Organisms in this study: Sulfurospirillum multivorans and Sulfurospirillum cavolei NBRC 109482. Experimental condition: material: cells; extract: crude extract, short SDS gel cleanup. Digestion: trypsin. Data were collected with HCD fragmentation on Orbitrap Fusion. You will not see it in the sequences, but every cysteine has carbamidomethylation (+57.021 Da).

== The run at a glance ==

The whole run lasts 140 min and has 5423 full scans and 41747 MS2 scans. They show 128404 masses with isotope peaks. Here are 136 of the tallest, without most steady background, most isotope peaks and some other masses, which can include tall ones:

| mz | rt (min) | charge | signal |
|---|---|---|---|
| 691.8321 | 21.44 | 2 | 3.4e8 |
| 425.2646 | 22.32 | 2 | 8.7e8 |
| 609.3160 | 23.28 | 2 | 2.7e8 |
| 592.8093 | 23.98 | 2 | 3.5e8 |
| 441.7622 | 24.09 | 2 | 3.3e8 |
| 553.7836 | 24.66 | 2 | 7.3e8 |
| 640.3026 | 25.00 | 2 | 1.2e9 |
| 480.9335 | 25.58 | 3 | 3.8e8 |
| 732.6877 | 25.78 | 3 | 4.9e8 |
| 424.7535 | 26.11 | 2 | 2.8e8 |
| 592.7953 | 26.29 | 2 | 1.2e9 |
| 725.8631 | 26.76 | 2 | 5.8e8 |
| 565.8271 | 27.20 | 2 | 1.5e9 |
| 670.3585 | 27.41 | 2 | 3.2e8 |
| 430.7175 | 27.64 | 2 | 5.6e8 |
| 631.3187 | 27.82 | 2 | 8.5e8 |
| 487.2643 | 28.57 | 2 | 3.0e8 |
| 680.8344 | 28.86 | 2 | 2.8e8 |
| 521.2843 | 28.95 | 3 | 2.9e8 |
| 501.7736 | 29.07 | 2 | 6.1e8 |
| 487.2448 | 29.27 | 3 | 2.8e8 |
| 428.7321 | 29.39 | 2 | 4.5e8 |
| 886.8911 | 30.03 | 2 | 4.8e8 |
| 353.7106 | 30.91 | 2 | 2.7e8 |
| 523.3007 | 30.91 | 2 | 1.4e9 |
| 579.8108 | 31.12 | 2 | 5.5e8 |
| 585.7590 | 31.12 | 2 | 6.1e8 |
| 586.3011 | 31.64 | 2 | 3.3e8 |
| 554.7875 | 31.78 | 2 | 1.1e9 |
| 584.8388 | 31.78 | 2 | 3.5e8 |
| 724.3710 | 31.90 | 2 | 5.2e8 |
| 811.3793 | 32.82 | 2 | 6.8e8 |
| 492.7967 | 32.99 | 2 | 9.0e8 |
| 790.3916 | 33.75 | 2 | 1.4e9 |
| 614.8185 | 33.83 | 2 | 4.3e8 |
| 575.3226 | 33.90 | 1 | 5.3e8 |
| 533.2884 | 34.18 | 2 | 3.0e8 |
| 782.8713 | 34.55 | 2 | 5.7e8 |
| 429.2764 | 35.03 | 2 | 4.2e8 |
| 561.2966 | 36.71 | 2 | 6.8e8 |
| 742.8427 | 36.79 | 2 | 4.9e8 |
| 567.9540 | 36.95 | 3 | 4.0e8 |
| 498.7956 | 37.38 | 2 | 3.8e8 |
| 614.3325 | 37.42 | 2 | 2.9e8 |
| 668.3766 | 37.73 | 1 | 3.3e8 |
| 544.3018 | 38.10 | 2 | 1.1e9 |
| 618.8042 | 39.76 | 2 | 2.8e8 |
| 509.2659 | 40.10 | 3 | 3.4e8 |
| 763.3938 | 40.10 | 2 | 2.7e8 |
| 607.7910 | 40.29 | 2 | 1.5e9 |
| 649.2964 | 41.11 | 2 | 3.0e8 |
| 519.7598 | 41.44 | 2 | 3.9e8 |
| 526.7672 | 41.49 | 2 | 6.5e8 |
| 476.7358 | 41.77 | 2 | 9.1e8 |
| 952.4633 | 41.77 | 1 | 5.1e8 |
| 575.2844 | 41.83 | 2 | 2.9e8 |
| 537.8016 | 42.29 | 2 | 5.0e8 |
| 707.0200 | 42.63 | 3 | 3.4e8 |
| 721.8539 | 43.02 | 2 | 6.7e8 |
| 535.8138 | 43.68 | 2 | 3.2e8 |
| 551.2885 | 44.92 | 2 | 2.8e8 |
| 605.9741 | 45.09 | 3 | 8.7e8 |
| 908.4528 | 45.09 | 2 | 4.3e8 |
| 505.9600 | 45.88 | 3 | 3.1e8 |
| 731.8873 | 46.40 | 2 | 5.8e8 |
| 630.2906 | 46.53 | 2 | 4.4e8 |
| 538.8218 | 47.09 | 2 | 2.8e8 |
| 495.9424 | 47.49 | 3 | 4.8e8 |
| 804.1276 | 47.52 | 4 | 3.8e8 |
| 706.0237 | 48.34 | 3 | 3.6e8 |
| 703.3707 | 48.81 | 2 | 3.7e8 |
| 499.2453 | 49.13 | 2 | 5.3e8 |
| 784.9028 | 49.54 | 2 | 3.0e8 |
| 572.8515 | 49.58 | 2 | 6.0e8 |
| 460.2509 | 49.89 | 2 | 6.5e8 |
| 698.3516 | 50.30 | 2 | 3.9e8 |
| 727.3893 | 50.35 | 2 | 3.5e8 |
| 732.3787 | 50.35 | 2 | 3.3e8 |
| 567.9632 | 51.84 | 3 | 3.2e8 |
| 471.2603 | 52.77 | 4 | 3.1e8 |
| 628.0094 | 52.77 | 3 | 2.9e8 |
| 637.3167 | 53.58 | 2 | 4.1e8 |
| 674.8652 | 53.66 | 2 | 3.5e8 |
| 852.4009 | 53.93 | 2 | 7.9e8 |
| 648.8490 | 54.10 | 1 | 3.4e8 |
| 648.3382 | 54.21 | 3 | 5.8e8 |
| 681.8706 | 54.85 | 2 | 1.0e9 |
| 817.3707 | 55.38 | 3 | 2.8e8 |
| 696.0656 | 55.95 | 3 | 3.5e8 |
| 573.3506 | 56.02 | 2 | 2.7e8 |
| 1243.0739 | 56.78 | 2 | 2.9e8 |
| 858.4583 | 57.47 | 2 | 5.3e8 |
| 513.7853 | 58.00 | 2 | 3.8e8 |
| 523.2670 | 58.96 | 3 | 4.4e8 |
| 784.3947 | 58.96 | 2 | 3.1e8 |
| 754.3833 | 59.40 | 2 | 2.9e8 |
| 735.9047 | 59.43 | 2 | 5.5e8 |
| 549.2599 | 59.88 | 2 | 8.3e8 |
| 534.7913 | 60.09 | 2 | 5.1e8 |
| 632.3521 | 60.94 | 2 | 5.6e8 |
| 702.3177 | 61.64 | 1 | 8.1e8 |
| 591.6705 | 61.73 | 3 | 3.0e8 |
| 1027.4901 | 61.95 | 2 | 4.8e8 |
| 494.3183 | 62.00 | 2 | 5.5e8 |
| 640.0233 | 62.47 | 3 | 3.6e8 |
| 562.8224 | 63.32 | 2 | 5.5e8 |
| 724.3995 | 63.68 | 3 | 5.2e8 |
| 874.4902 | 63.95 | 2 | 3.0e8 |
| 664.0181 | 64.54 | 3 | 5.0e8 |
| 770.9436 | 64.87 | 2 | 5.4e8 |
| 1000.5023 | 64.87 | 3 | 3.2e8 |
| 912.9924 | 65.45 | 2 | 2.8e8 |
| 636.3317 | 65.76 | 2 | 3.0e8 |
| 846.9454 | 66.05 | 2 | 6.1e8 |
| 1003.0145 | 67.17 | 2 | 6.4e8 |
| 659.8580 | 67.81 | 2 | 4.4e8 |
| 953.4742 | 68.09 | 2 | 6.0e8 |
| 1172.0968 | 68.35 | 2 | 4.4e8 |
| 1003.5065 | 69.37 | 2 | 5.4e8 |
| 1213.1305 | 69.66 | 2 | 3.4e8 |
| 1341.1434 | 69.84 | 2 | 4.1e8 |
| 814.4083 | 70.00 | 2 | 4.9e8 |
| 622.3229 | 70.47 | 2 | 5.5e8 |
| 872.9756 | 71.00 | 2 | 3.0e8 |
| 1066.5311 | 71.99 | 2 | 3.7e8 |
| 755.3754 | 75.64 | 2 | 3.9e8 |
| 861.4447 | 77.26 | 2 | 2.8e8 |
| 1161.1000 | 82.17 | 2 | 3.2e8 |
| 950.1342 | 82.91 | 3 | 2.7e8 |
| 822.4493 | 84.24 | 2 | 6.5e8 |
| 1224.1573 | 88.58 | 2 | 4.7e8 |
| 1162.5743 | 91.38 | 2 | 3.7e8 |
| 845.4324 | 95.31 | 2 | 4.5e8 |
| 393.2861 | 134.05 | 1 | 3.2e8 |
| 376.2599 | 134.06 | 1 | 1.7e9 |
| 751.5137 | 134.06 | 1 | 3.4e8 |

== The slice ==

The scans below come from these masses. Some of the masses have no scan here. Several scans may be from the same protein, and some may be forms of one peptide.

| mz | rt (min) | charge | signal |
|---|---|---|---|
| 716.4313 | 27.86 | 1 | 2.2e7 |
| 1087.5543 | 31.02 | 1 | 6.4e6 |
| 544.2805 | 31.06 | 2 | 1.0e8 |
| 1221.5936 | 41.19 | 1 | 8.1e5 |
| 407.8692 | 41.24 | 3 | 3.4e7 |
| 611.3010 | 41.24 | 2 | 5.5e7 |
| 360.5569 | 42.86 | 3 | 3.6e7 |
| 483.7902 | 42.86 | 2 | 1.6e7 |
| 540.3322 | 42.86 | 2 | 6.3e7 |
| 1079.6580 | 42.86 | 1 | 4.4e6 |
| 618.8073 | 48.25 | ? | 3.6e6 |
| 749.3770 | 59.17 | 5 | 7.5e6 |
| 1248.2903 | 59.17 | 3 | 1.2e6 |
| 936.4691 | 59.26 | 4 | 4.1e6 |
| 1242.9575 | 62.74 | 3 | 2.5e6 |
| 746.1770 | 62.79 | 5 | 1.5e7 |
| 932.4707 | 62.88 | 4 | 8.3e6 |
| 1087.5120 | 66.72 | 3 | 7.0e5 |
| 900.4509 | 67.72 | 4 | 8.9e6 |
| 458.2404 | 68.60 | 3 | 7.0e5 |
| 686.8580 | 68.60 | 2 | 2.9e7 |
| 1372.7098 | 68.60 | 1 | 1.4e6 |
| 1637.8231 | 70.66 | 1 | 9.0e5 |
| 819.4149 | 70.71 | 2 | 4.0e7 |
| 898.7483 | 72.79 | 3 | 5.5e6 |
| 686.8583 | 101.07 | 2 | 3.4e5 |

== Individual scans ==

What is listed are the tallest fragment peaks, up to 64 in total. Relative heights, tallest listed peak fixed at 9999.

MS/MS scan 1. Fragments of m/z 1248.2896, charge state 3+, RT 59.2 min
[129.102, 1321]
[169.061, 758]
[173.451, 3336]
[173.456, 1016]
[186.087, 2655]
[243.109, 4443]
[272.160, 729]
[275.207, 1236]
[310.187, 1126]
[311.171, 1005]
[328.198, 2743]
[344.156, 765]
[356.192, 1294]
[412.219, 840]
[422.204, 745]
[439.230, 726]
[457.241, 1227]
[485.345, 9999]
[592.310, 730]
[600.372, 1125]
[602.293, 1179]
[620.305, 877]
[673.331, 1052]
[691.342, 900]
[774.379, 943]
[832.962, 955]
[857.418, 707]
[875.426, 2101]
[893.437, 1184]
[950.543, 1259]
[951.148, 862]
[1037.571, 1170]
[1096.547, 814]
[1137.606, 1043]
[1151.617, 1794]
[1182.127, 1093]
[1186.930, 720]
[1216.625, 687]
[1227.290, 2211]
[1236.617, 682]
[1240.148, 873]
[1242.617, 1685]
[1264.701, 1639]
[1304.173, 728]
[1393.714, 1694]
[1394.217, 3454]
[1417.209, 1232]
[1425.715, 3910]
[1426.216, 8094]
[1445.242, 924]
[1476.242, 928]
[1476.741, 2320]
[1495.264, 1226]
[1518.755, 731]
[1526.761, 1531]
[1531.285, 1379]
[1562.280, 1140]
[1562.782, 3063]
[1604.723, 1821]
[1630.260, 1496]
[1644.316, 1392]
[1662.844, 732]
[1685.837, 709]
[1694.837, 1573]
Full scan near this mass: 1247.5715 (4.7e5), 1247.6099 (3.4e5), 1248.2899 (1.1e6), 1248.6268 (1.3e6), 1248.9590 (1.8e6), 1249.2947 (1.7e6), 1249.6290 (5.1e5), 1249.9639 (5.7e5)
Marked peaks: 275.207 -> y2+ +KK, 485.345 -> y4+ +PL, 600.372 -> y5+ +D, 950.543 -> y9+, 1037.571 -> y10+ +S, 1151.617 -> y11+ +N, 1264.701 -> y12+ +L, 1182.127 -> y23++, 1425.715 -> y28++, 1476.242 -> y29++ +T, 1526.761 -> y30++ +T, 1562.280 -> y31++ +A, 186.087 -> b2+ +GQ, 243.109 -> b3+ +G, 356.192 -> b4+ +I, 457.241 -> b5+ +T, 620.305 -> b6+ +Y, 691.342 -> b7+ +A, 893.437 -> b9+ +TT, 129.102 -> y1-H2O+, 1393.714 -> y28-CH4SO++, 1417.209 -> y28-NH3++, 1685.837 -> y33-NH3++, 169.061 -> b2-NH3+, 439.230 -> b5-H2O+, 602.293 -> b6-H2O+, 673.331 -> b7-H2O+, 774.379 -> b8-H2O+, 875.426 -> b9-H2O+, 328.198 -> a4+, 592.310 -> a6+, 1242.617 -> parent-NH3+++, 272.160 -> internal GIT, 1394.217 -> y28-CH4SO++ M+1, 1426.216 -> y28++ M+1, 1476.741 -> y29++ M+1, 1562.782 -> y31++ M+1
Peptide: GQGITYATTPM[Oxidation]GADHTAGYAVATNILNSGGHVDPLKK (0.90)

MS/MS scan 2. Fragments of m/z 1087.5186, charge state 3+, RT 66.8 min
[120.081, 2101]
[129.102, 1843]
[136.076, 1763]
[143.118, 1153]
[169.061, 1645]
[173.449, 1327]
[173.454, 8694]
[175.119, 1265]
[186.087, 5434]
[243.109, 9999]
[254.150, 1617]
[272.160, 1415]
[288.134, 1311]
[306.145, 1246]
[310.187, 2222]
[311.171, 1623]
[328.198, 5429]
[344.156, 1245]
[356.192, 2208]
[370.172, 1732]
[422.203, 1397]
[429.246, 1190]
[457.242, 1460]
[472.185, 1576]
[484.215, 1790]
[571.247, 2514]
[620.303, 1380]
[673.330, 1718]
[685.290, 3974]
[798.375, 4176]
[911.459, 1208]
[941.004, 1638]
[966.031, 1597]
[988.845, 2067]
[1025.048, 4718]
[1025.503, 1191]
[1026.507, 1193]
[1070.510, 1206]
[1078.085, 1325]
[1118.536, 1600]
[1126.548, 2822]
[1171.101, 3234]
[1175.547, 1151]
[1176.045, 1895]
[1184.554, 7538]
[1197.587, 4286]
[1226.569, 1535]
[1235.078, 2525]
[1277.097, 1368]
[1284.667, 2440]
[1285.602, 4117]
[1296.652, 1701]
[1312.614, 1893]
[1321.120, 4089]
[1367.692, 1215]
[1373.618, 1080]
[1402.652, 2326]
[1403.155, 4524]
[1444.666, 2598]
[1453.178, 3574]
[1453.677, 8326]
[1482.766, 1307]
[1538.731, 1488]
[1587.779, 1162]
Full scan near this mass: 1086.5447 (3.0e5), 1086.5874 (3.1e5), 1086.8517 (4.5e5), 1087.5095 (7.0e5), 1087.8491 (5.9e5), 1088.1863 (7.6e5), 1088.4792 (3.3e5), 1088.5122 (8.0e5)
Against scan 1, this peptide measures about 482.31 Da lighter. The peaks in common include that scan's b2+, b3+, b4+, b5+ and b6+. Moved by the same mass, divided by the ion's charge: that scan's y28++ to 1184.554 (y24++ here), y29++ to 1235.078 (y25++ here), y30++ to 1285.602 (y26++ here), y31++ to 1321.120 (y27++ here).
Marked peaks: 370.172 -> y3+ +HVD, 484.215 -> y5+ +GG, 571.247 -> y6+ +S, 685.290 -> y7+ +N, 798.375 -> y8+ +L, 911.459 -> y9+ +I, 1025.503 -> y10+ +N, 1126.548 -> y11+ +T, 1197.587 -> y12+ +A, 1296.652 -> y13+ +V, 1367.692 -> y14+ +A, 1587.779 -> y16+ +GY, 1070.510 -> y22++, 1184.554 -> y24++ +PM, 1235.078 -> y25++ +T, 1285.602 -> y26++ +T, 1321.120 -> y27++ +A, 1402.652 -> y28++ +Y, 1453.178 -> y29++ +T, 186.087 -> b2+ +GQ, 243.109 -> b3+ +G, 356.192 -> b4+ +I, 457.242 -> b5+ +T, 620.303 -> b6+ +Y, 1175.547 -> b24++, 1176.045 -> y24-NH3++, 1226.569 -> y25-NH3++, 1277.097 -> y26-NH3++, 1312.614 -> y27-NH3++, 1444.666 -> y29-NH3++, 169.061 -> b2-NH3+, 673.330 -> b7-H2O+, 328.198 -> a4+, 429.246 -> a5+, 254.150 -> internal GIT-H2O, 272.160 -> internal GIT, 472.185 -> internal PMGAD, 136.076 -> imm(Y), 1026.507 -> y10+ M+1, 1403.155 -> y28++ M+1, 1453.677 -> y29++ M+1
Peptide: GQGITYATTPMGADHTAGYAVATNILNSGGHVD (0.99)

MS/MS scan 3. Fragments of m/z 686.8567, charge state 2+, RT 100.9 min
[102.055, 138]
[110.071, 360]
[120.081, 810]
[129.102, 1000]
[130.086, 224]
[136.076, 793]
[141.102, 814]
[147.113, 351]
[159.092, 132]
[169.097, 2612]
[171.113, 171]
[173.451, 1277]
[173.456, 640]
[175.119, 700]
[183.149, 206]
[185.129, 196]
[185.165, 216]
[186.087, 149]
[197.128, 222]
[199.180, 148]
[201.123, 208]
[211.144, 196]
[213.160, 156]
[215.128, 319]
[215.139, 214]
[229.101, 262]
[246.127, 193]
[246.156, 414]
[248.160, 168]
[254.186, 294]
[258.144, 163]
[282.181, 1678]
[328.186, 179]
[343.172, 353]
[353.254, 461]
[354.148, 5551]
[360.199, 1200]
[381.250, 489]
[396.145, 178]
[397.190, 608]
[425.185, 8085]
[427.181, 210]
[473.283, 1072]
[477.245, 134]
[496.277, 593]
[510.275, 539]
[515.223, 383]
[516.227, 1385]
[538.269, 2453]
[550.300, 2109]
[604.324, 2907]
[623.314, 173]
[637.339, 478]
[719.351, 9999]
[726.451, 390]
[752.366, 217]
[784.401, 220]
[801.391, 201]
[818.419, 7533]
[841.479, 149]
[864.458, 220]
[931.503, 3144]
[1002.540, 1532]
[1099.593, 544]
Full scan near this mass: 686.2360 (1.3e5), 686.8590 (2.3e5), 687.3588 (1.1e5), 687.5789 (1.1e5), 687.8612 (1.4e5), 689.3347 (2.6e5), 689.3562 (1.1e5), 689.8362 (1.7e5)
Marked peaks: 175.119 -> y1+ +R, 246.156 -> y2+ +A, 360.199 -> y3+ +N, 473.283 -> y4+ +I, 604.324 -> y5+ +M, 719.351 -> y6+ +D, 818.419 -> y7+ +V, 931.503 -> y8+ +L, 1002.540 -> y9+ +A, 1099.593 -> y10+ +P, 550.300 -> y10++, 343.172 -> y3-NH3+, 801.391 -> y7-NH3+, 246.127 -> a2+, 141.102 -> internal PA-CO, 169.097 -> internal PA, 183.149 -> internal LP-CO, 185.129 -> internal AL, 185.165 -> internal LV-CO, 186.087 -> internal NA, 211.144 -> internal LP, 213.160 -> internal LV, 282.181 -> internal LPA, 328.186 -> internal LVD, 381.250 -> internal PALV, 496.277 -> internal PALVD
Peptide: CLPALVDMINAR (0.99)

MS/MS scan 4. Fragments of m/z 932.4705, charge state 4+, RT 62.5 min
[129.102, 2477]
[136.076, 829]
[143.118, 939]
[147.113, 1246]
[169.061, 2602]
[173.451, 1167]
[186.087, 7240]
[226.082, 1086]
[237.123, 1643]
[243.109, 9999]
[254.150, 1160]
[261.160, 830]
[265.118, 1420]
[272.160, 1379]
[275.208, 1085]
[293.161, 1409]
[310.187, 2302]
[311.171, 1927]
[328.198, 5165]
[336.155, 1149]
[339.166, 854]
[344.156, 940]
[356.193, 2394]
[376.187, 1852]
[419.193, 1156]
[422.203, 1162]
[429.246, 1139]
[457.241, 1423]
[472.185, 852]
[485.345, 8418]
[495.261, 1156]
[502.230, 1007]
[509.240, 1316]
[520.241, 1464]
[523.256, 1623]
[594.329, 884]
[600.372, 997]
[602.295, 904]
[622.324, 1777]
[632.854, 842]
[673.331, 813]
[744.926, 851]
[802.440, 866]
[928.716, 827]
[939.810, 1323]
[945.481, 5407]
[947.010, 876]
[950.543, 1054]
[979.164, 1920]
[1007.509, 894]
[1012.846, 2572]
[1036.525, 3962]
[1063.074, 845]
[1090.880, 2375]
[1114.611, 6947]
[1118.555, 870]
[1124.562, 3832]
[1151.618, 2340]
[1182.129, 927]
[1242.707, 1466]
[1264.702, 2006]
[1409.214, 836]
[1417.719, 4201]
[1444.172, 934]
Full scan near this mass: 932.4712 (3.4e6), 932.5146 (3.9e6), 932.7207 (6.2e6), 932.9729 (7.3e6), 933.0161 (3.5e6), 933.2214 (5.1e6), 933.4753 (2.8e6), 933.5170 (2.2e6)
Against scan 1, the neutral mass is about 15.99 Da lighter. Recurring here: that scan's b5+, y2+, y4+, y5+, y9+, y11+, y12+ and y23++. Moved by the same mass, divided by the ion's charge: that scan's y28++ to 1417.719.
Marked peaks: 147.113 -> y1+ +K, 275.208 -> y2+ +K, 485.345 -> y4+ +PL, 600.372 -> y5+ +D, 950.543 -> y9+, 1151.618 -> y11+ +NS, 1264.702 -> y12+ +L, 632.854 -> y12++, 1063.074 -> y21++, 1182.129 -> y23++ +HT, 1417.719 -> y28++, 945.481 -> y28+++, 979.164 -> y29+++ +T, 1012.846 -> y30+++ +T, 1036.525 -> y31+++ +A, 1090.880 -> y32+++ +Y, 1124.562 -> y33+++ +T, 186.087 -> b2+ +GQ, 243.109 -> b3+ +G, 356.193 -> b4+ +I, 457.241 -> b5+ +T, 129.102 -> y1-H2O+, 1409.214 -> y28-NH3++, 169.061 -> b2-NH3+, 226.082 -> b3-NH3+, 339.166 -> b4-NH3+, 602.295 -> b6-H2O+, 673.331 -> b7-H2O+, 328.198 -> a4+, 429.246 -> a5+, 237.123 -> internal TY-CO, 254.150 -> internal GIT-H2O, 265.118 -> internal TY, 272.160 -> internal GIT, 336.155 -> internal TYA, 472.185 -> internal PMGAD, 136.076 -> imm(Y)
Peptide: GQGITYATTPMGADHTAGYAVATNILNSGGHVDPLKK (0.90)

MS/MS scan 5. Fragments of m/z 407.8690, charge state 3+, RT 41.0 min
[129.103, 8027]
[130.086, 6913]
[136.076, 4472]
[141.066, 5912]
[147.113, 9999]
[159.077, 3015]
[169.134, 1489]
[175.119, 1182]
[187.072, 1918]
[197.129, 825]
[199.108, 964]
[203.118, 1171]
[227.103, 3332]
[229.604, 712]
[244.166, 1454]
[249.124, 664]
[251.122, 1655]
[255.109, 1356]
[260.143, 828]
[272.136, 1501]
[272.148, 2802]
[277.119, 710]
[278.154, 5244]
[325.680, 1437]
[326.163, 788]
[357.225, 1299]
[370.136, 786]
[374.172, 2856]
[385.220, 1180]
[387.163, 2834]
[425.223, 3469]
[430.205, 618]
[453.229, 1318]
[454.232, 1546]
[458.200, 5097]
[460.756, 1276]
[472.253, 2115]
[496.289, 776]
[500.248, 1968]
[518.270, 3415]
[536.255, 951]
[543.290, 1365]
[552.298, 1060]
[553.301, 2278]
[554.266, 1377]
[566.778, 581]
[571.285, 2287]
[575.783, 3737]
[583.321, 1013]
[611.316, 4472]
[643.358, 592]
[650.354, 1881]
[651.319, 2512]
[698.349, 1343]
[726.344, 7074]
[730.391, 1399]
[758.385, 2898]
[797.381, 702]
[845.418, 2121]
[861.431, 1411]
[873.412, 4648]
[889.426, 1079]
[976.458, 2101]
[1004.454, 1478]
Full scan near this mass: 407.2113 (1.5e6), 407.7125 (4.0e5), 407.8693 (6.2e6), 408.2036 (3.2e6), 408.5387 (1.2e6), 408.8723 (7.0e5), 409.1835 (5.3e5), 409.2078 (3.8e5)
Marked peaks: 147.113 -> y1+ +K, 278.154 -> y2+ +M, 425.223 -> y3+ +F, 554.266 -> y4+ +E, 651.319 -> y5+ +P, 326.163 -> y5++, 460.756 -> y7++ +RL, 518.270 -> y8++ +D, 575.783 -> y9++ +D, 187.072 -> b2+ +AD, 458.200 -> b4+ +DR, 229.604 -> b4++, 571.285 -> b5+ +L, 797.381 -> b7+ +PE, 129.103 -> y1-H2O+, 130.086 -> y1-NH3+, 260.143 -> y2-H2O+, 536.255 -> y4-H2O+, 566.778 -> y9-H2O++, 159.077 -> a2+, 430.205 -> a4+, 543.290 -> a5+, 374.172 -> internal PEF, 385.220 -> internal DRL, 387.163 -> internal DDR, 496.289 -> internal RLPE, 500.248 -> internal DDRL
Peptide: ADDRLPEFMK (0.99)

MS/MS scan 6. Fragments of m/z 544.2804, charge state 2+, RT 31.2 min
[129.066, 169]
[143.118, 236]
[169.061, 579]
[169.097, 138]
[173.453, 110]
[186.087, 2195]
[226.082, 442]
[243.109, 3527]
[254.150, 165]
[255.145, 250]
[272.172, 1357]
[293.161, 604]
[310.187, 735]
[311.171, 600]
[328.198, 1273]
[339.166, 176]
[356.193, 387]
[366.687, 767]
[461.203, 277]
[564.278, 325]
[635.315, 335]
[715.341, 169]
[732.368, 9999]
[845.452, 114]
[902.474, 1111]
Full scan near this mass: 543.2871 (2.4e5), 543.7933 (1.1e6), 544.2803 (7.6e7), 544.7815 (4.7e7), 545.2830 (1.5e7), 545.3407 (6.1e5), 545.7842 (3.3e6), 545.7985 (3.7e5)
Marked peaks: 272.172 -> y2+ +PR, 564.278 -> y4+ +YE, 635.315 -> y5+ +A, 732.368 -> y6+ +P, 366.687 -> y6++, 845.452 -> y7+ +I, 902.474 -> y8+ +G, 186.087 -> b2+ +GQ, 243.109 -> b3+ +G, 356.193 -> b4+ +I, 255.145 -> y2-NH3+, 715.341 -> y6-NH3+, 169.061 -> b2-NH3+, 226.082 -> b3-NH3+, 339.166 -> b4-NH3+, 328.198 -> a4+, 169.097 -> internal PA, 461.203 -> internal PAYE
Peptide: GQGIPAYEPR (0.99)

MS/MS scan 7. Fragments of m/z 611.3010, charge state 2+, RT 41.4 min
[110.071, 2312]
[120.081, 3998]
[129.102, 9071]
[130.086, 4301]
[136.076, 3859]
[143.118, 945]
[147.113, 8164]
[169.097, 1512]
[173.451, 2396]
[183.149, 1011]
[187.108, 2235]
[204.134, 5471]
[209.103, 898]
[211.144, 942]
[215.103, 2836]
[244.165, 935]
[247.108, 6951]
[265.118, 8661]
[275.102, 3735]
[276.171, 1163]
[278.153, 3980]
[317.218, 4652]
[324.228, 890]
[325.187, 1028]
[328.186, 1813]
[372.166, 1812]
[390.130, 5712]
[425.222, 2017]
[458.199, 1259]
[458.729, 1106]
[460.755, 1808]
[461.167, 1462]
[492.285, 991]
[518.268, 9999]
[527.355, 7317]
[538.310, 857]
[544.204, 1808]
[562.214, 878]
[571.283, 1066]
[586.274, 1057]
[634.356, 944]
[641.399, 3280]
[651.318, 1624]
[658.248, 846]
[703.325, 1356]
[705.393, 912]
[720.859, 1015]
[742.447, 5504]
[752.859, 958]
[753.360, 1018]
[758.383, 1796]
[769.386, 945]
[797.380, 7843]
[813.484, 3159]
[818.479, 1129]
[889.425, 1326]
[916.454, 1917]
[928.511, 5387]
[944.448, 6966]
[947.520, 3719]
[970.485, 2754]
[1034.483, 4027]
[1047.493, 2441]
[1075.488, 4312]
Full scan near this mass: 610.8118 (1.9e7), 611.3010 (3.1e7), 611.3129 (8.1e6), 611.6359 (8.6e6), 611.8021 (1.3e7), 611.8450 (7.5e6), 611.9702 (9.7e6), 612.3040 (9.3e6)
Same neutral mass as scan 5, at another charge and at about the same time. The peaks in common include that scan's b5+, b7+, y1+, y2+, y3+, y5+, y7++ and y8++.
Marked peaks: 147.113 -> y1+ +K, 278.153 -> y2+ +M, 425.222 -> y3+ +F, 651.318 -> y5+ +PE, 460.755 -> y7++ +RL, 518.268 -> y8++ +D, 458.199 -> b4+, 571.283 -> b5+ +L, 797.380 -> b7+ +PE, 944.448 -> b8+ +F, 1075.488 -> b9+ +M, 129.102 -> y1-H2O+, 130.086 -> y1-NH3+, 769.386 -> a7+, 916.454 -> a8+, 1047.493 -> a9+, 120.081 -> imm(F)
Peptide: ADDRLPEFMK (0.99)
Looks chimeric with: EYDATNPILGK (2+), giving 204.134 -> y2+, 317.218 -> y3+, 527.355 -> y5+, 641.399 -> y6+, 742.447 -> y7+, 813.484 -> y8+, 928.511 -> y9+

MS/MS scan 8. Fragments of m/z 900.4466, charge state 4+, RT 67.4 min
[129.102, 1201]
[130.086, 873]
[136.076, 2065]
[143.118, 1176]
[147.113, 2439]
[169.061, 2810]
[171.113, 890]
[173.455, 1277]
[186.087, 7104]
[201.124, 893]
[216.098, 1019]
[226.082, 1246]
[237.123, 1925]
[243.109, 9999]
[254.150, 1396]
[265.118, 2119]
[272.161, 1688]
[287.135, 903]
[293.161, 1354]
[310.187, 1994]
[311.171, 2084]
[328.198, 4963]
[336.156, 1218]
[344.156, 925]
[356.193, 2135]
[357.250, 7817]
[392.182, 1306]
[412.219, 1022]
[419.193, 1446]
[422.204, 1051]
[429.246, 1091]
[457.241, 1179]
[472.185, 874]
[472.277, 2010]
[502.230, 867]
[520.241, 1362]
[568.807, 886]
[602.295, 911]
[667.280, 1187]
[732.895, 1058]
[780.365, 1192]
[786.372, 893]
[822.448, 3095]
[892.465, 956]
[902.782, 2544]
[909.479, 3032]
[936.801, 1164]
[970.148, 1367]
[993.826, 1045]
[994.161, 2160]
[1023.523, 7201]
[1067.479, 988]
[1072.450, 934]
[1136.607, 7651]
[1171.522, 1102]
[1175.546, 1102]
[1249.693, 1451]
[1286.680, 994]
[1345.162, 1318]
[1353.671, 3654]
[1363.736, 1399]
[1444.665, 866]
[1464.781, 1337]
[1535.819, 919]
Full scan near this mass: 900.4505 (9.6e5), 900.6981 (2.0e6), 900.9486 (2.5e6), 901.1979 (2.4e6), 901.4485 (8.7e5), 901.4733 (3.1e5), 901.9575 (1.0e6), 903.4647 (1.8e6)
Compared with scan 4, this peptide measures about 128.10 Da lighter. Shared peaks include scan 4's b2+, b3+, b4+, b5+ and y1+. Moved by the same mass: scan 4's y4+ to 357.250 (y3+ here), y5+ to 472.277 (y4+ here), y9+ to 822.448 (y8+ here), y11+ to 1023.523 (y10+ here), y12+ to 1136.607 (y11+ here).
Marked peaks: 147.113 -> y1+ +K, 357.250 -> y3+ +PL, 472.277 -> y4+ +D, 822.448 -> y8+, 909.479 -> y9+ +S, 1023.523 -> y10+ +N, 1136.607 -> y11+ +L, 568.807 -> y11++, 1249.693 -> y12+ +I, 1363.736 -> y13+ +N, 1464.781 -> y14+ +T, 732.895 -> y14++, 1535.819 -> y15+ +A, 1353.671 -> y27++, 902.782 -> y27+++, 970.148 -> y29+++ +TT, 993.826 -> y30+++ +A, 186.087 -> b2+ +GQ, 243.109 -> b3+ +G, 356.193 -> b4+ +I, 457.241 -> b5+ +T, 1175.546 -> b24++, 129.102 -> y1-H2O+, 130.086 -> y1-NH3+, 1345.162 -> y27-NH3++, 169.061 -> b2-NH3+, 226.082 -> b3-NH3+, 602.295 -> b6-H2O+, 328.198 -> a4+, 429.246 -> a5+, 143.118 -> internal GI-CO, 171.113 -> internal GI, 216.098 -> internal TN, 237.123 -> internal TY-CO, 254.150 -> internal GIT-H2O, 265.118 -> internal TY, 272.161 -> internal GIT, 287.135 -> internal ATN, 336.156 -> internal TYA, 472.185 -> internal PMGAD, 136.076 -> imm(Y), 994.161 -> y30+++ M+1
Peptide: GQGITYATTPMGADHTAGYAVATNILNSGGHVDPLK (0.99)

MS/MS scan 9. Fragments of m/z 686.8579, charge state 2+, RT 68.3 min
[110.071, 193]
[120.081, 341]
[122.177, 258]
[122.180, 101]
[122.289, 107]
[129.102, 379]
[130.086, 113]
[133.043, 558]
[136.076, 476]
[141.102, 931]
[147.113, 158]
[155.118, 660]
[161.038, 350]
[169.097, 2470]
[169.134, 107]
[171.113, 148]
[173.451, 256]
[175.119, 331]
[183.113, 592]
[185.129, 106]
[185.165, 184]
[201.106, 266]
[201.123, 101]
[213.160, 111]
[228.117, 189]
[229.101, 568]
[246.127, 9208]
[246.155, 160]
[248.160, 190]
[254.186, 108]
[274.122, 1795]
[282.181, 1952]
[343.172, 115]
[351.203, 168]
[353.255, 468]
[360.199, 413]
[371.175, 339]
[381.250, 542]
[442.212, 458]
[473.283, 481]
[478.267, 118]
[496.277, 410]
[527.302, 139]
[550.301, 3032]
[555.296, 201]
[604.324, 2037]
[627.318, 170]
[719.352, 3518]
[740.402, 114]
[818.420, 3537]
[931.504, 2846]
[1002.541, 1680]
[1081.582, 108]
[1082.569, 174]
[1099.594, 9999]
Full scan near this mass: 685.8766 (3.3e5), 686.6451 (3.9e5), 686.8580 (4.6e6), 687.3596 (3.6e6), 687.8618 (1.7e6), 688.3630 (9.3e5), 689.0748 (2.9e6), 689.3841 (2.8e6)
Same precursor as scan 3, but 33 min earlier. Shared peaks include scan 3's y4+, y5+, y6+, y7+, y8+, y9+, y10+ and y10++.
Marked peaks: 175.119 -> y1+ +R, 246.155 -> y2+ +A, 360.199 -> y3+ +N, 473.283 -> y4+ +I, 604.324 -> y5+ +M, 719.352 -> y6+ +D, 818.420 -> y7+ +V, 931.504 -> y8+ +L, 1002.541 -> y9+ +A, 1099.594 -> y10+ +P, 550.301 -> y10++, 274.122 -> b2+ +CL, 371.175 -> b3+ +P, 442.212 -> b4+ +A, 555.296 -> b5+ +L, 343.172 -> y3-NH3+, 1081.582 -> y10-H2O+, 1082.569 -> y10-NH3+, 133.043 -> a1+, 246.127 -> a2+, 527.302 -> a5+, 141.102 -> internal PA-CO, 169.097 -> internal PA, 185.129 -> internal AL, 185.165 -> internal LV-CO, 213.160 -> internal LV, 282.181 -> internal LPA, 381.250 -> internal PALV, 496.277 -> internal PALVD, 627.318 -> internal PALVDM
Peptide: CLPALVDMINAR (0.99)

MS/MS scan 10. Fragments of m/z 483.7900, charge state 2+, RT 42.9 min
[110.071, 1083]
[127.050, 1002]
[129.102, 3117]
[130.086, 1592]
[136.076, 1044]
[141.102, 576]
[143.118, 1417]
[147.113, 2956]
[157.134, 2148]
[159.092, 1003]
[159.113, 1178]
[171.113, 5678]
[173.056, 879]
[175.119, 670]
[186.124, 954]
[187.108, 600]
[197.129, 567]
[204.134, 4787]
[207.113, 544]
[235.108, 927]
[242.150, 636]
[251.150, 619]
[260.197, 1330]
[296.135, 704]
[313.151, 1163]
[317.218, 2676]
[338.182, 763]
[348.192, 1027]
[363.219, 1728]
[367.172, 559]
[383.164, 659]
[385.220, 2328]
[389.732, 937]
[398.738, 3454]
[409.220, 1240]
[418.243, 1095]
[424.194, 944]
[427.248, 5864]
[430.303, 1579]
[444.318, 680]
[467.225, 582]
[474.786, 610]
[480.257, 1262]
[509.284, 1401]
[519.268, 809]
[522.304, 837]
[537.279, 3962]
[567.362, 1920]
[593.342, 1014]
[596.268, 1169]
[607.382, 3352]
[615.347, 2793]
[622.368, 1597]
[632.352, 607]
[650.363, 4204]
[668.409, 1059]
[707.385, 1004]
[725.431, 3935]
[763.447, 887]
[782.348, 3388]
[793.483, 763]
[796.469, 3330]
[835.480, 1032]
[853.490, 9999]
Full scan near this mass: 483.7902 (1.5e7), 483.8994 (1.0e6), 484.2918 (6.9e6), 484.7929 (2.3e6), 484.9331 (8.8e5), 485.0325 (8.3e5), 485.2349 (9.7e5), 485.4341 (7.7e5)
Marked peaks: 147.113 -> y1+ +K, 204.134 -> y2+ +G, 317.218 -> y3+ +L, 430.303 -> y4+ +I, 567.362 -> y5+ +H, 668.409 -> y6+ +T, 725.431 -> y7+ +G, 363.219 -> y7++, 796.469 -> y8+ +A, 398.738 -> y8++, 853.490 -> y9+ +G, 427.248 -> y9++, 171.113 -> b2+ +LG, 242.150 -> b3+ +A, 537.279 -> b6+ +GTH, 650.363 -> b7+ +I, 763.447 -> b8+ +L, 129.102 -> y1-H2O+, 130.086 -> y1-NH3+, 186.124 -> y2-H2O+, 187.108 -> y2-NH3+, 389.732 -> y8-H2O++, 835.480 -> y9-H2O+, 418.243 -> y9-H2O++, 519.268 -> b6-H2O+, 632.352 -> b7-H2O+, 143.118 -> a2+, 509.284 -> a6+, 622.368 -> a7+, 474.786 -> parent-H2O++, 251.150 -> internal HI, 296.135 -> internal GTH, 367.172 -> internal AGTH, 409.220 -> internal GTHI, 110.071 -> imm(H)
Peptide: LGAGTHILGK (0.99)

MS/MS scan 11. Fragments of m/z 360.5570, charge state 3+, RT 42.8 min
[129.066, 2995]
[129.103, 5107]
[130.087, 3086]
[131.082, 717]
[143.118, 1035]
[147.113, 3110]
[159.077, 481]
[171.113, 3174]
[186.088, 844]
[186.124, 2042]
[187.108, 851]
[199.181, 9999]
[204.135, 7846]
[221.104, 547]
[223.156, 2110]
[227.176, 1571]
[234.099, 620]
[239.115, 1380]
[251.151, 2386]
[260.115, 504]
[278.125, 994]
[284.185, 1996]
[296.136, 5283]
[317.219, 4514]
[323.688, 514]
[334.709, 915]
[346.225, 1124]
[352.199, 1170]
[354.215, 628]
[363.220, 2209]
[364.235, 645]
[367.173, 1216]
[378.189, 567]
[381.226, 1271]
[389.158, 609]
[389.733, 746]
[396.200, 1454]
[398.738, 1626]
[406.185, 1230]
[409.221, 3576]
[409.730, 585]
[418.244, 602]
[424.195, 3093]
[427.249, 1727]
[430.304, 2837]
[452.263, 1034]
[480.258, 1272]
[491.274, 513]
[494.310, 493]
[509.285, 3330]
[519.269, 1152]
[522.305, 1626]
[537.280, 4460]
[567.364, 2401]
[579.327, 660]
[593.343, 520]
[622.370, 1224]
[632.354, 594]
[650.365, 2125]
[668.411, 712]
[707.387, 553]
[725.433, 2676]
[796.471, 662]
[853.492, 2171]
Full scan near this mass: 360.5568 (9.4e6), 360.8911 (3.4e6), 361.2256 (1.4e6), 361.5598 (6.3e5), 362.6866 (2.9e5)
Relative to scan 10, this peptide measures about 113.08 Da heavier. The two peak together, so the shorter may have broken off the longer in the ion source. The peaks in common include scan 10's y5+, y6+, y7+, y7++, y8+, y8++, y9+ and y9++. Shifted by that mass: that scan's b6+ to 650.365 (b7+ here).
Marked peaks: 147.113 -> y1+ +K, 204.135 -> y2+ +G, 317.219 -> y3+ +L, 430.304 -> y4+ +I, 567.364 -> y5+ +H, 284.185 -> y5++, 668.411 -> y6+ +T, 334.709 -> y6++, 725.433 -> y7+ +G, 363.220 -> y7++, 796.471 -> y8+ +A, 398.738 -> y8++, 853.492 -> y9+ +G, 427.249 -> y9++, 227.176 -> b2+ +IL, 650.365 -> b7+, 129.103 -> y1-H2O+, 130.087 -> y1-NH3+, 186.124 -> y2-H2O+, 187.108 -> y2-NH3+, 354.215 -> y7-H2O++, 389.733 -> y8-H2O++, 418.244 -> y9-H2O++, 632.354 -> b7-H2O+, 199.181 -> a2+, 622.370 -> a7+, 129.066 -> internal GA, 131.082 -> internal GT-CO, 143.118 -> internal LG-CO, 159.077 -> internal GT, 171.113 -> internal LG, 186.088 -> internal GAG, 221.104 -> internal TH-H2O, 223.156 -> internal HI-CO, 239.115 -> internal TH, 251.151 -> internal HI, 278.125 -> internal GTH-H2O, 296.136 -> internal GTH, 352.199 -> internal THI, 364.235 -> internal HIL, 367.173 -> internal AGTH, 409.221 -> internal GTHI
Peptide: ILGAGTHILGK (0.99)

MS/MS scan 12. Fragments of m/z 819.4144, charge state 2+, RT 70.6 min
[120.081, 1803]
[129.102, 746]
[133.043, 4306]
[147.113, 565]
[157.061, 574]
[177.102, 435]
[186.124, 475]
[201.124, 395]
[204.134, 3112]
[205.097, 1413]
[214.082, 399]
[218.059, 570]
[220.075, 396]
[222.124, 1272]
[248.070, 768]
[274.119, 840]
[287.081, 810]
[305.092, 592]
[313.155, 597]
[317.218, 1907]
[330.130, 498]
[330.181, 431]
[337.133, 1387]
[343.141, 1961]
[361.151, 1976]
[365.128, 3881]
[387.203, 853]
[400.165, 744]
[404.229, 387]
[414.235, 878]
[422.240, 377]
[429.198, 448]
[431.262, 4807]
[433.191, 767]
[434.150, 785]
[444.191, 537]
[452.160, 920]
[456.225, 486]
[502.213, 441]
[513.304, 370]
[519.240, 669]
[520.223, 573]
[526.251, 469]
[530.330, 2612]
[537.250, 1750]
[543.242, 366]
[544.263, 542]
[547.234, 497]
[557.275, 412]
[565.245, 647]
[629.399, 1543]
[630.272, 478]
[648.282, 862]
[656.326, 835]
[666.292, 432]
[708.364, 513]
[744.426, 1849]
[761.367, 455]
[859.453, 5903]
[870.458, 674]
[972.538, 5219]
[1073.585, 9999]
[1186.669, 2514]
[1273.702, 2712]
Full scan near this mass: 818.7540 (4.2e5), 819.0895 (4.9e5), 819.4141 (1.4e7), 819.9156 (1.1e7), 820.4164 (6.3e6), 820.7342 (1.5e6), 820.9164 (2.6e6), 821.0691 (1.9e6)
Marked peaks: 147.113 -> y1+ +K, 204.134 -> y2+ +G, 317.218 -> y3+ +L, 431.262 -> y4+ +N, 530.330 -> y5+ +V, 629.399 -> y6+ +V, 744.426 -> y7+ +D, 859.453 -> y8+ +D, 972.538 -> y9+ +I, 1073.585 -> y10+ +T, 1186.669 -> y11+ +L, 1273.702 -> y12+ +S, 205.097 -> b2+ +FG, 365.128 -> b3+ +C, 452.160 -> b4+ +S, 565.245 -> b5+ +L, 666.292 -> b6+ +T, 129.102 -> y1-H2O+, 186.124 -> y2-H2O+, 414.235 -> y4-NH3+, 513.304 -> y5-NH3+, 708.364 -> y13-H2O++, 434.150 -> b4-H2O+, 547.234 -> b5-H2O+, 648.282 -> b6-H2O+, 761.367 -> b7-H2O+, 177.102 -> a2+, 337.133 -> a3+, 537.250 -> a5+, 201.124 -> internal SL, 218.059 -> internal GC, 220.075 -> internal CS-CO, 248.070 -> internal CS, 287.081 -> internal GCS-H2O, 305.092 -> internal GCS, 330.130 -> internal DDV, 343.141 -> internal CSL-H2O, 361.151 -> internal CSL, 429.198 -> internal DDVV, 120.081 -> imm(F), 133.043 -> imm(C(cam))
Peptide: FGCSLTIDDVVNLGK (0.99)

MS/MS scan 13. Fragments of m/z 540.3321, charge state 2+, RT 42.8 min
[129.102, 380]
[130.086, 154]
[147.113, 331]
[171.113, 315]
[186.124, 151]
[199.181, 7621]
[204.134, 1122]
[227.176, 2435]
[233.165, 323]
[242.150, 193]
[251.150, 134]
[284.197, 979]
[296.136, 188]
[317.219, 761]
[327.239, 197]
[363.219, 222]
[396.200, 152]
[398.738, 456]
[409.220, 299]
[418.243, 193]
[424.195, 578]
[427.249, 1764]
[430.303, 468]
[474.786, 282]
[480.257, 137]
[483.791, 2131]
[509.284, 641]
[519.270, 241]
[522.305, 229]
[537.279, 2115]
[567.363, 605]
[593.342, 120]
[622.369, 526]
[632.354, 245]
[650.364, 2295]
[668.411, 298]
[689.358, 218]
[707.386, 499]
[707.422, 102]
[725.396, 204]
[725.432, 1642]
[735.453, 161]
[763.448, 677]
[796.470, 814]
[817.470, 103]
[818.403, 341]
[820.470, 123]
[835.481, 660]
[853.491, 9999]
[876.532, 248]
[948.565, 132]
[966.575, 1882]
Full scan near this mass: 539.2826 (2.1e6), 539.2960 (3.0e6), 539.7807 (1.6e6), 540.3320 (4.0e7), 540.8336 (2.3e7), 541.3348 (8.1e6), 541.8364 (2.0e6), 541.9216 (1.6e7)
The same neutral mass as scan 11, at another charge and at about the same time. Recurring here: that scan's y5+, y6+, y7+, y7++, y8+, y8++, y9+ and y9++.
Marked peaks: 147.113 -> y1+ +K, 204.134 -> y2+ +G, 317.219 -> y3+ +L, 430.303 -> y4+ +I, 567.363 -> y5+ +H, 668.411 -> y6+ +T, 725.432 -> y7+ +G, 363.219 -> y7++, 796.470 -> y8+ +A, 398.738 -> y8++, 853.491 -> y9+ +G, 427.249 -> y9++, 966.575 -> y10+ +L, 483.791 -> y10++, 227.176 -> b2+ +IL, 284.197 -> b3+ +G, 650.364 -> b7+, 763.448 -> b8+ +I, 876.532 -> b9+ +L, 129.102 -> y1-H2O+, 130.086 -> y1-NH3+, 186.124 -> y2-H2O+, 707.422 -> y7-H2O+, 835.481 -> y9-H2O+, 418.243 -> y9-H2O++, 948.565 -> y10-H2O+, 474.786 -> y10-H2O++, 632.354 -> b7-H2O+, 199.181 -> a2+, 622.369 -> a7+, 735.453 -> a8+, 171.113 -> internal LG, 242.150 -> internal LGA, 251.150 -> internal HI, 296.136 -> internal GTH, 409.220 -> internal GTHI
Peptide: ILGAGTHILGK (0.99)

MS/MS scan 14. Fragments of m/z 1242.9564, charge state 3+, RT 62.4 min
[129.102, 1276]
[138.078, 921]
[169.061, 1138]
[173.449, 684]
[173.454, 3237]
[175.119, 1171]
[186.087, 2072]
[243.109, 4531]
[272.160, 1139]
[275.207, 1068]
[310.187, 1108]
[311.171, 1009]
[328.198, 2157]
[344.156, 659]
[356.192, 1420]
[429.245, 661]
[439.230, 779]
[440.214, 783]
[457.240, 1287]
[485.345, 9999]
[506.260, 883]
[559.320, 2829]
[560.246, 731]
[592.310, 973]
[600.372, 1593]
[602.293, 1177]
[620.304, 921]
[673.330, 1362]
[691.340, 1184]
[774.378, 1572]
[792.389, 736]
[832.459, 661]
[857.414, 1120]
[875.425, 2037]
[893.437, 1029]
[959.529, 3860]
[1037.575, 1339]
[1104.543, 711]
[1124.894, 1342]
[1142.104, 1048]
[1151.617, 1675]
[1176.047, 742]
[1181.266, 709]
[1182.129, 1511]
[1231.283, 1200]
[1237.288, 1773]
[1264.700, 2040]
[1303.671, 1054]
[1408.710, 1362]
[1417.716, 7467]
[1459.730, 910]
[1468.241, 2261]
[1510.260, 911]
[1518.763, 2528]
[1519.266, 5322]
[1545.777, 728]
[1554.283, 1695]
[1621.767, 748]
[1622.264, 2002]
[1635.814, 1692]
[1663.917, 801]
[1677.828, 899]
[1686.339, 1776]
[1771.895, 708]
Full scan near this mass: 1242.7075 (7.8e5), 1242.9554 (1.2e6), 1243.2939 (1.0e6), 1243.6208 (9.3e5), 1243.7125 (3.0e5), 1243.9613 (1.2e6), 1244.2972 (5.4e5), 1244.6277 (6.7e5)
The same neutral mass as scan 4, at another charge and at about the same time. The peaks in common include scan 4's b5+, y2+, y4+, y5+, y11+, y12+, y23++ and y28++.
Marked peaks: 275.207 -> y2+ +KK, 485.345 -> y4+ +PL, 600.372 -> y5+ +D, 1037.575 -> y10+, 1151.617 -> y11+ +N, 1264.700 -> y12+ +L, 1663.917 -> y16+, 832.459 -> y16++, 1182.129 -> y23++, 1303.671 -> y26++ +GAD, 1417.716 -> y28++ +PM, 1468.241 -> y29++ +T, 1518.763 -> y30++ +T, 1554.283 -> y31++ +A, 1635.814 -> y32++ +Y, 1686.339 -> y33++ +T, 1181.266 -> y35+++ +GI, 186.087 -> b2+ +GQ, 243.109 -> b3+ +G, 356.192 -> b4+ +I, 457.240 -> b5+ +T, 620.304 -> b6+ +Y, 691.340 -> b7+ +A, 792.389 -> b8+ +T, 893.437 -> b9+ +T, 1621.767 -> b33++, 129.102 -> y1-H2O+, 1408.710 -> y28-H2O++, 1459.730 -> y29-NH3++, 1510.260 -> y30-NH3++, 1545.777 -> y31-NH3++, 1677.828 -> y33-NH3++, 169.061 -> b2-NH3+, 439.230 -> b5-H2O+, 440.214 -> b5-NH3+, 602.293 -> b6-H2O+, 673.330 -> b7-H2O+, 774.378 -> b8-H2O+, 875.425 -> b9-H2O+, 328.198 -> a4+, 429.245 -> a5+, 592.310 -> a6+, 1237.288 -> parent-NH3+++, 272.160 -> internal GIT, 1519.266 -> y30++ M+1, 1622.264 -> b33++ M+1
Peptide: GQGITYATTPMGADHTAGYAVATNILNSGGHVDPLKK (0.90)

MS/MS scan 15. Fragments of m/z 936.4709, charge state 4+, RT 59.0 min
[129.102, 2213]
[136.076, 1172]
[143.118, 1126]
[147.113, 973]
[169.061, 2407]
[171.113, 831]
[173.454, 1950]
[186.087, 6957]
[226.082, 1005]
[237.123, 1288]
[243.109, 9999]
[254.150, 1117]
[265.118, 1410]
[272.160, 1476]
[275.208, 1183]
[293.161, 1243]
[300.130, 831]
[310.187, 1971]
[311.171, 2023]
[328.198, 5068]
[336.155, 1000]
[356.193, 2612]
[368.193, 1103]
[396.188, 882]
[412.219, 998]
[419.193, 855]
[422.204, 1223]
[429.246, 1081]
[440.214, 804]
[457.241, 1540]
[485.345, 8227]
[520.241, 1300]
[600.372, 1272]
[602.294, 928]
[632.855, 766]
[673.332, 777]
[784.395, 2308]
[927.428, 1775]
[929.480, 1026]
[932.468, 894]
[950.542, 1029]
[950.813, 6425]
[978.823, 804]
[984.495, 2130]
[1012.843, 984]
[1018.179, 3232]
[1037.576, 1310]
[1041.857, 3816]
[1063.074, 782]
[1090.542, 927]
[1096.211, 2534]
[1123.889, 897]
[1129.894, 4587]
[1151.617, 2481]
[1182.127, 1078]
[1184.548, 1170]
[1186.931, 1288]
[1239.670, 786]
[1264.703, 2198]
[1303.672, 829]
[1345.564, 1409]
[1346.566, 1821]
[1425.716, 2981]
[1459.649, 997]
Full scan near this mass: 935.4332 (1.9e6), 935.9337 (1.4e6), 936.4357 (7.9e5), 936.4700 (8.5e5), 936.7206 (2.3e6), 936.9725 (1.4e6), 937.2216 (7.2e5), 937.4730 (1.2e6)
The same neutral mass as scan 1, in a different charge state and at about the same time. The peaks in common include that scan's y4+, y5+, y9+, y10+, y11+, y12+, y23++ and y28++.
Marked peaks: 147.113 -> y1+ +K, 275.208 -> y2+ +K, 485.345 -> y4+ +PL, 600.372 -> y5+ +D, 950.542 -> y9+, 1037.576 -> y10+ +S, 1151.617 -> y11+ +N, 1264.703 -> y12+ +L, 632.855 -> y12++, 1063.074 -> y21++, 1182.127 -> y23++ +HT, 1303.672 -> y26++ +GAD, 1425.716 -> y28++ +PM[Oxidation], 950.813 -> y28+++, 984.495 -> y29+++ +T, 1018.179 -> y30+++ +T, 1041.857 -> y31+++ +A, 1096.211 -> y32+++ +Y, 1129.894 -> y33+++ +T, 186.087 -> b2+ +GQ, 243.109 -> b3+ +G, 356.193 -> b4+ +I, 457.241 -> b5+ +T, 129.102 -> y1-H2O+, 169.061 -> b2-NH3+, 226.082 -> b3-NH3+, 440.214 -> b5-NH3+, 602.294 -> b6-H2O+, 673.332 -> b7-H2O+, 328.198 -> a4+, 429.246 -> a5+, 143.118 -> internal GI-CO, 171.113 -> internal GI, 237.123 -> internal TY-CO, 254.150 -> internal GIT-H2O, 265.118 -> internal TY, 272.160 -> internal GIT, 336.155 -> internal TYA, 136.076 -> imm(Y)
Peptide: GQGITYATTPM[Oxidation]GADHTAGYAVATNILNSGGHVDPLKK (0.99)

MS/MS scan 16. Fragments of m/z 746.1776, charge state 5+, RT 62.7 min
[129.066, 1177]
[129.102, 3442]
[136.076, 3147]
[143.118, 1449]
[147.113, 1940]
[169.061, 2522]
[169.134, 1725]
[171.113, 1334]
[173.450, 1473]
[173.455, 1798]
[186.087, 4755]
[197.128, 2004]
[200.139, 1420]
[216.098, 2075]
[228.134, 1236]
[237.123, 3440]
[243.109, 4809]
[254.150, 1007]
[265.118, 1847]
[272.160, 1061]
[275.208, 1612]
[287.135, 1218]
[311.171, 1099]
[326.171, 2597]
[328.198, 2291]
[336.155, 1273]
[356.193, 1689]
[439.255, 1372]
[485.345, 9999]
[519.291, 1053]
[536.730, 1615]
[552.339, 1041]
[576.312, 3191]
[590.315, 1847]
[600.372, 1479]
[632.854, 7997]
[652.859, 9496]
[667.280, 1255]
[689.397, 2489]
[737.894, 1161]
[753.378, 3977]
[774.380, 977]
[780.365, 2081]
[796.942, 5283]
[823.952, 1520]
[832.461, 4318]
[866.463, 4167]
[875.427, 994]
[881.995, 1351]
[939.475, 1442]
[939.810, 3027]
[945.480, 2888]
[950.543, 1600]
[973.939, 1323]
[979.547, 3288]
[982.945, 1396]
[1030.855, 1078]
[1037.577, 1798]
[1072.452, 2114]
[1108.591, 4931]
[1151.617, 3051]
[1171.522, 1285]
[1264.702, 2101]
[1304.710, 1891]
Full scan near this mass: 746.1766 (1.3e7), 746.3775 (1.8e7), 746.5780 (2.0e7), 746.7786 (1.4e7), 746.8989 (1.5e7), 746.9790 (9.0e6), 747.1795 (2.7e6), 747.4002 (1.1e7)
Same neutral mass as scan 4, at another charge and at about the same time. The peaks in common include scan 4's y2+, y4+, y5+, y9+, y11+, y12+, y12++ and y28+++.
Marked peaks: 147.113 -> y1+ +K, 275.208 -> y2+ +K, 485.345 -> y4+ +PL, 600.372 -> y5+ +D, 950.543 -> y9+, 1037.577 -> y10+ +S, 519.291 -> y10++, 1151.617 -> y11+ +N, 576.312 -> y11++, 1264.702 -> y12+ +L, 632.854 -> y12++, 689.397 -> y13++ +I, 796.942 -> y15++ +TN, 832.461 -> y16++ +A, 881.995 -> y17++ +V, 945.480 -> y28+++, 186.087 -> b2+ +GQ, 243.109 -> b3+ +G, 356.193 -> b4+ +I, 982.945 -> b20++, 129.102 -> y1-H2O+, 823.952 -> y16-NH3++, 169.061 -> b2-NH3+, 774.380 -> b8-H2O+, 875.427 -> b9-H2O+, 973.939 -> b20-H2O++, 328.198 -> a4+, 129.066 -> internal GA, 143.118 -> internal GI-CO, 171.113 -> internal GI, 200.139 -> internal NI-CO, 216.098 -> internal TN, 228.134 -> internal NI, 237.123 -> internal TY-CO, 254.150 -> internal GIT-H2O, 265.118 -> internal TY, 272.160 -> internal GIT, 287.135 -> internal ATN, 326.171 -> internal DPL, 336.155 -> internal TYA, 136.076 -> imm(Y)
Peptide: GQGITYATTPMGADHTAGYAVATNILNSGGHVDPLKK (0.90)
Looks chimeric with: STPVEILYSQVEK (2+), giving 590.315 -> y5+, 753.378 -> y6+, 866.463 -> y7+, 979.547 -> y8+, 1108.591 -> y9+, 1304.710 -> y11+

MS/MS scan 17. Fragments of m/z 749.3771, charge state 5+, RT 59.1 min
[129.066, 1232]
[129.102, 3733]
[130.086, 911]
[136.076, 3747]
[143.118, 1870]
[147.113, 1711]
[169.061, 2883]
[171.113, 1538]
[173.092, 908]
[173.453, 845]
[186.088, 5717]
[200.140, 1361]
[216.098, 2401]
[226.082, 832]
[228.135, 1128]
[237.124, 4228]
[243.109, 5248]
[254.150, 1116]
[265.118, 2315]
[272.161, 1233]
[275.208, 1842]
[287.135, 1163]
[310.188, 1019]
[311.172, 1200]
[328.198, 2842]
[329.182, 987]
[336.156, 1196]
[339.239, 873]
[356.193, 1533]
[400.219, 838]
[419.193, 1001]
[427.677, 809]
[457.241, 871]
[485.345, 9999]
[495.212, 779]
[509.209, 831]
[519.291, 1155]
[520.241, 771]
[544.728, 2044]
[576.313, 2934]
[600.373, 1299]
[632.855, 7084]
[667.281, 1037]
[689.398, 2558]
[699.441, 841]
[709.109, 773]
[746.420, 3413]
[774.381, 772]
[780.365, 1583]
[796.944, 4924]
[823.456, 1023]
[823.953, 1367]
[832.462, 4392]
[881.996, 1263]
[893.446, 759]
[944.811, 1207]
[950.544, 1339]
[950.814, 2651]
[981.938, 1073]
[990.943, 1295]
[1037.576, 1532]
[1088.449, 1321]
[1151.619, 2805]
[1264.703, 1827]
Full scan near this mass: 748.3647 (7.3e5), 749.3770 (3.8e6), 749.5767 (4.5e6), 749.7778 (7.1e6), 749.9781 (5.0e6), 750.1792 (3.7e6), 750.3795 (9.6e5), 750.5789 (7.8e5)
Same neutral mass as scan 1, in a different charge state and at about the same time. The peaks in common include scan 1's b9+, y2+, y4+, y5+, y9+, y10+, y11+ and y12+.
Marked peaks: 147.113 -> y1+ +K, 275.208 -> y2+ +K, 485.345 -> y4+ +PL, 600.373 -> y5+ +D, 699.441 -> y6+ +V, 950.544 -> y9+ +GGH, 1037.576 -> y10+ +S, 519.291 -> y10++, 1151.619 -> y11+ +N, 576.313 -> y11++, 1264.703 -> y12+ +L, 632.855 -> y12++, 689.398 -> y13++ +I, 746.420 -> y14++ +N, 796.944 -> y15++ +T, 832.462 -> y16++ +A, 881.996 -> y17++ +V, 950.814 -> y28+++, 186.088 -> b2+ +GQ, 243.109 -> b3+ +G, 356.193 -> b4+ +I, 457.241 -> b5+ +T, 893.446 -> b9+, 990.943 -> b20++, 129.102 -> y1-H2O+, 130.086 -> y1-NH3+, 823.456 -> y16-H2O++, 823.953 -> y16-NH3++, 169.061 -> b2-NH3+, 226.082 -> b3-NH3+, 774.381 -> b8-H2O+, 981.938 -> b20-H2O++, 328.198 -> a4+, 129.066 -> internal GA, 143.118 -> internal GI-CO, 171.113 -> internal GI, 173.092 -> internal AT, 200.140 -> internal NI-CO, 216.098 -> internal TN, 228.135 -> internal NI, 237.124 -> internal TY-CO, 254.150 -> internal GIT-H2O, 265.118 -> internal TY, 272.161 -> internal GIT, 287.135 -> internal ATN, 311.172 -> internal TNI-H2O, 329.182 -> internal TNI, 336.156 -> internal TYA, 339.239 -> internal PLK, 400.219 -> internal QGIT, 136.076 -> imm(Y)
Peptide: GQGITYATTPM[Oxidation]GADHTAGYAVATNILNSGGHVDPLKK (0.99)

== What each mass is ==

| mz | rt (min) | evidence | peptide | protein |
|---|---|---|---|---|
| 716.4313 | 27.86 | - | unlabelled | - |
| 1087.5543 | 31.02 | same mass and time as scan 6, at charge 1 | GQGIPAYEPR | aor |
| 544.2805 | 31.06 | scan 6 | GQGIPAYEPR | aor |
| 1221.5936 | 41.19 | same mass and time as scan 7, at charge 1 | ADDRLPEFMK | aor |
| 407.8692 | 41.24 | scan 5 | ADDRLPEFMK | aor |
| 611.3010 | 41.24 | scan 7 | ADDRLPEFMK | aor |
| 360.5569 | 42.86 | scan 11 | ILGAGTHILGK | aor |
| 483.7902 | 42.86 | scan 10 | LGAGTHILGK | aor |
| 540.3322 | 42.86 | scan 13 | ILGAGTHILGK | aor |
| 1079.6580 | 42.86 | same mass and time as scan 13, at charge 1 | ILGAGTHILGK | aor |
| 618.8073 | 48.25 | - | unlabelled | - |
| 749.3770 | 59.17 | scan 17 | GQGITYATTPM[Oxidation]GADHTAGYAVATNILNSGGHVDPLKK | aor |
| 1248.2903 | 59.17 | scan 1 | GQGITYATTPM[Oxidation]GADHTAGYAVATNILNSGGHVDPLKK | aor |
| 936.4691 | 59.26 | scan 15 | GQGITYATTPM[Oxidation]GADHTAGYAVATNILNSGGHVDPLKK | aor |
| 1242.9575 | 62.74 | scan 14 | GQGITYATTPMGADHTAGYAVATNILNSGGHVDPLKK | aor |
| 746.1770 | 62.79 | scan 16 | GQGITYATTPMGADHTAGYAVATNILNSGGHVDPLKK | aor |
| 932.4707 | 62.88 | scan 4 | GQGITYATTPMGADHTAGYAVATNILNSGGHVDPLKK | aor |
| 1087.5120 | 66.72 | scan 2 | GQGITYATTPMGADHTAGYAVATNILNSGGHVD | aor |
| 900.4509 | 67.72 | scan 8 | GQGITYATTPMGADHTAGYAVATNILNSGGHVDPLK | aor |
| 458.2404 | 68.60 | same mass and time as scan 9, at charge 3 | CLPALVDMINAR | aor |
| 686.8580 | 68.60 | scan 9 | CLPALVDMINAR | aor |
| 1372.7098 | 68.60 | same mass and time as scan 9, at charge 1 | CLPALVDMINAR | aor |
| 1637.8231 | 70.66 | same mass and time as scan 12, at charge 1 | FGCSLTIDDVVNLGK | aor |
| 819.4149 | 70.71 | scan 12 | FGCSLTIDDVVNLGK | aor |
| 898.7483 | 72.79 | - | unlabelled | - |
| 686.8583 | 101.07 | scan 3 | CLPALVDMINAR | aor |

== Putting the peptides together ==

- Scans 1, 2, 3, 4, 5, 6, 7, 8, 9, 10, 11, 12, 13, 14, 15, 16 and 17: 9 peptides of Aldehyde ferredoxin oxidoreductase (aor, A0AA86AMM1). These scans cover residues 394-404, 416-425, 429-465, 501-527 and 545-554 of its 578 residues.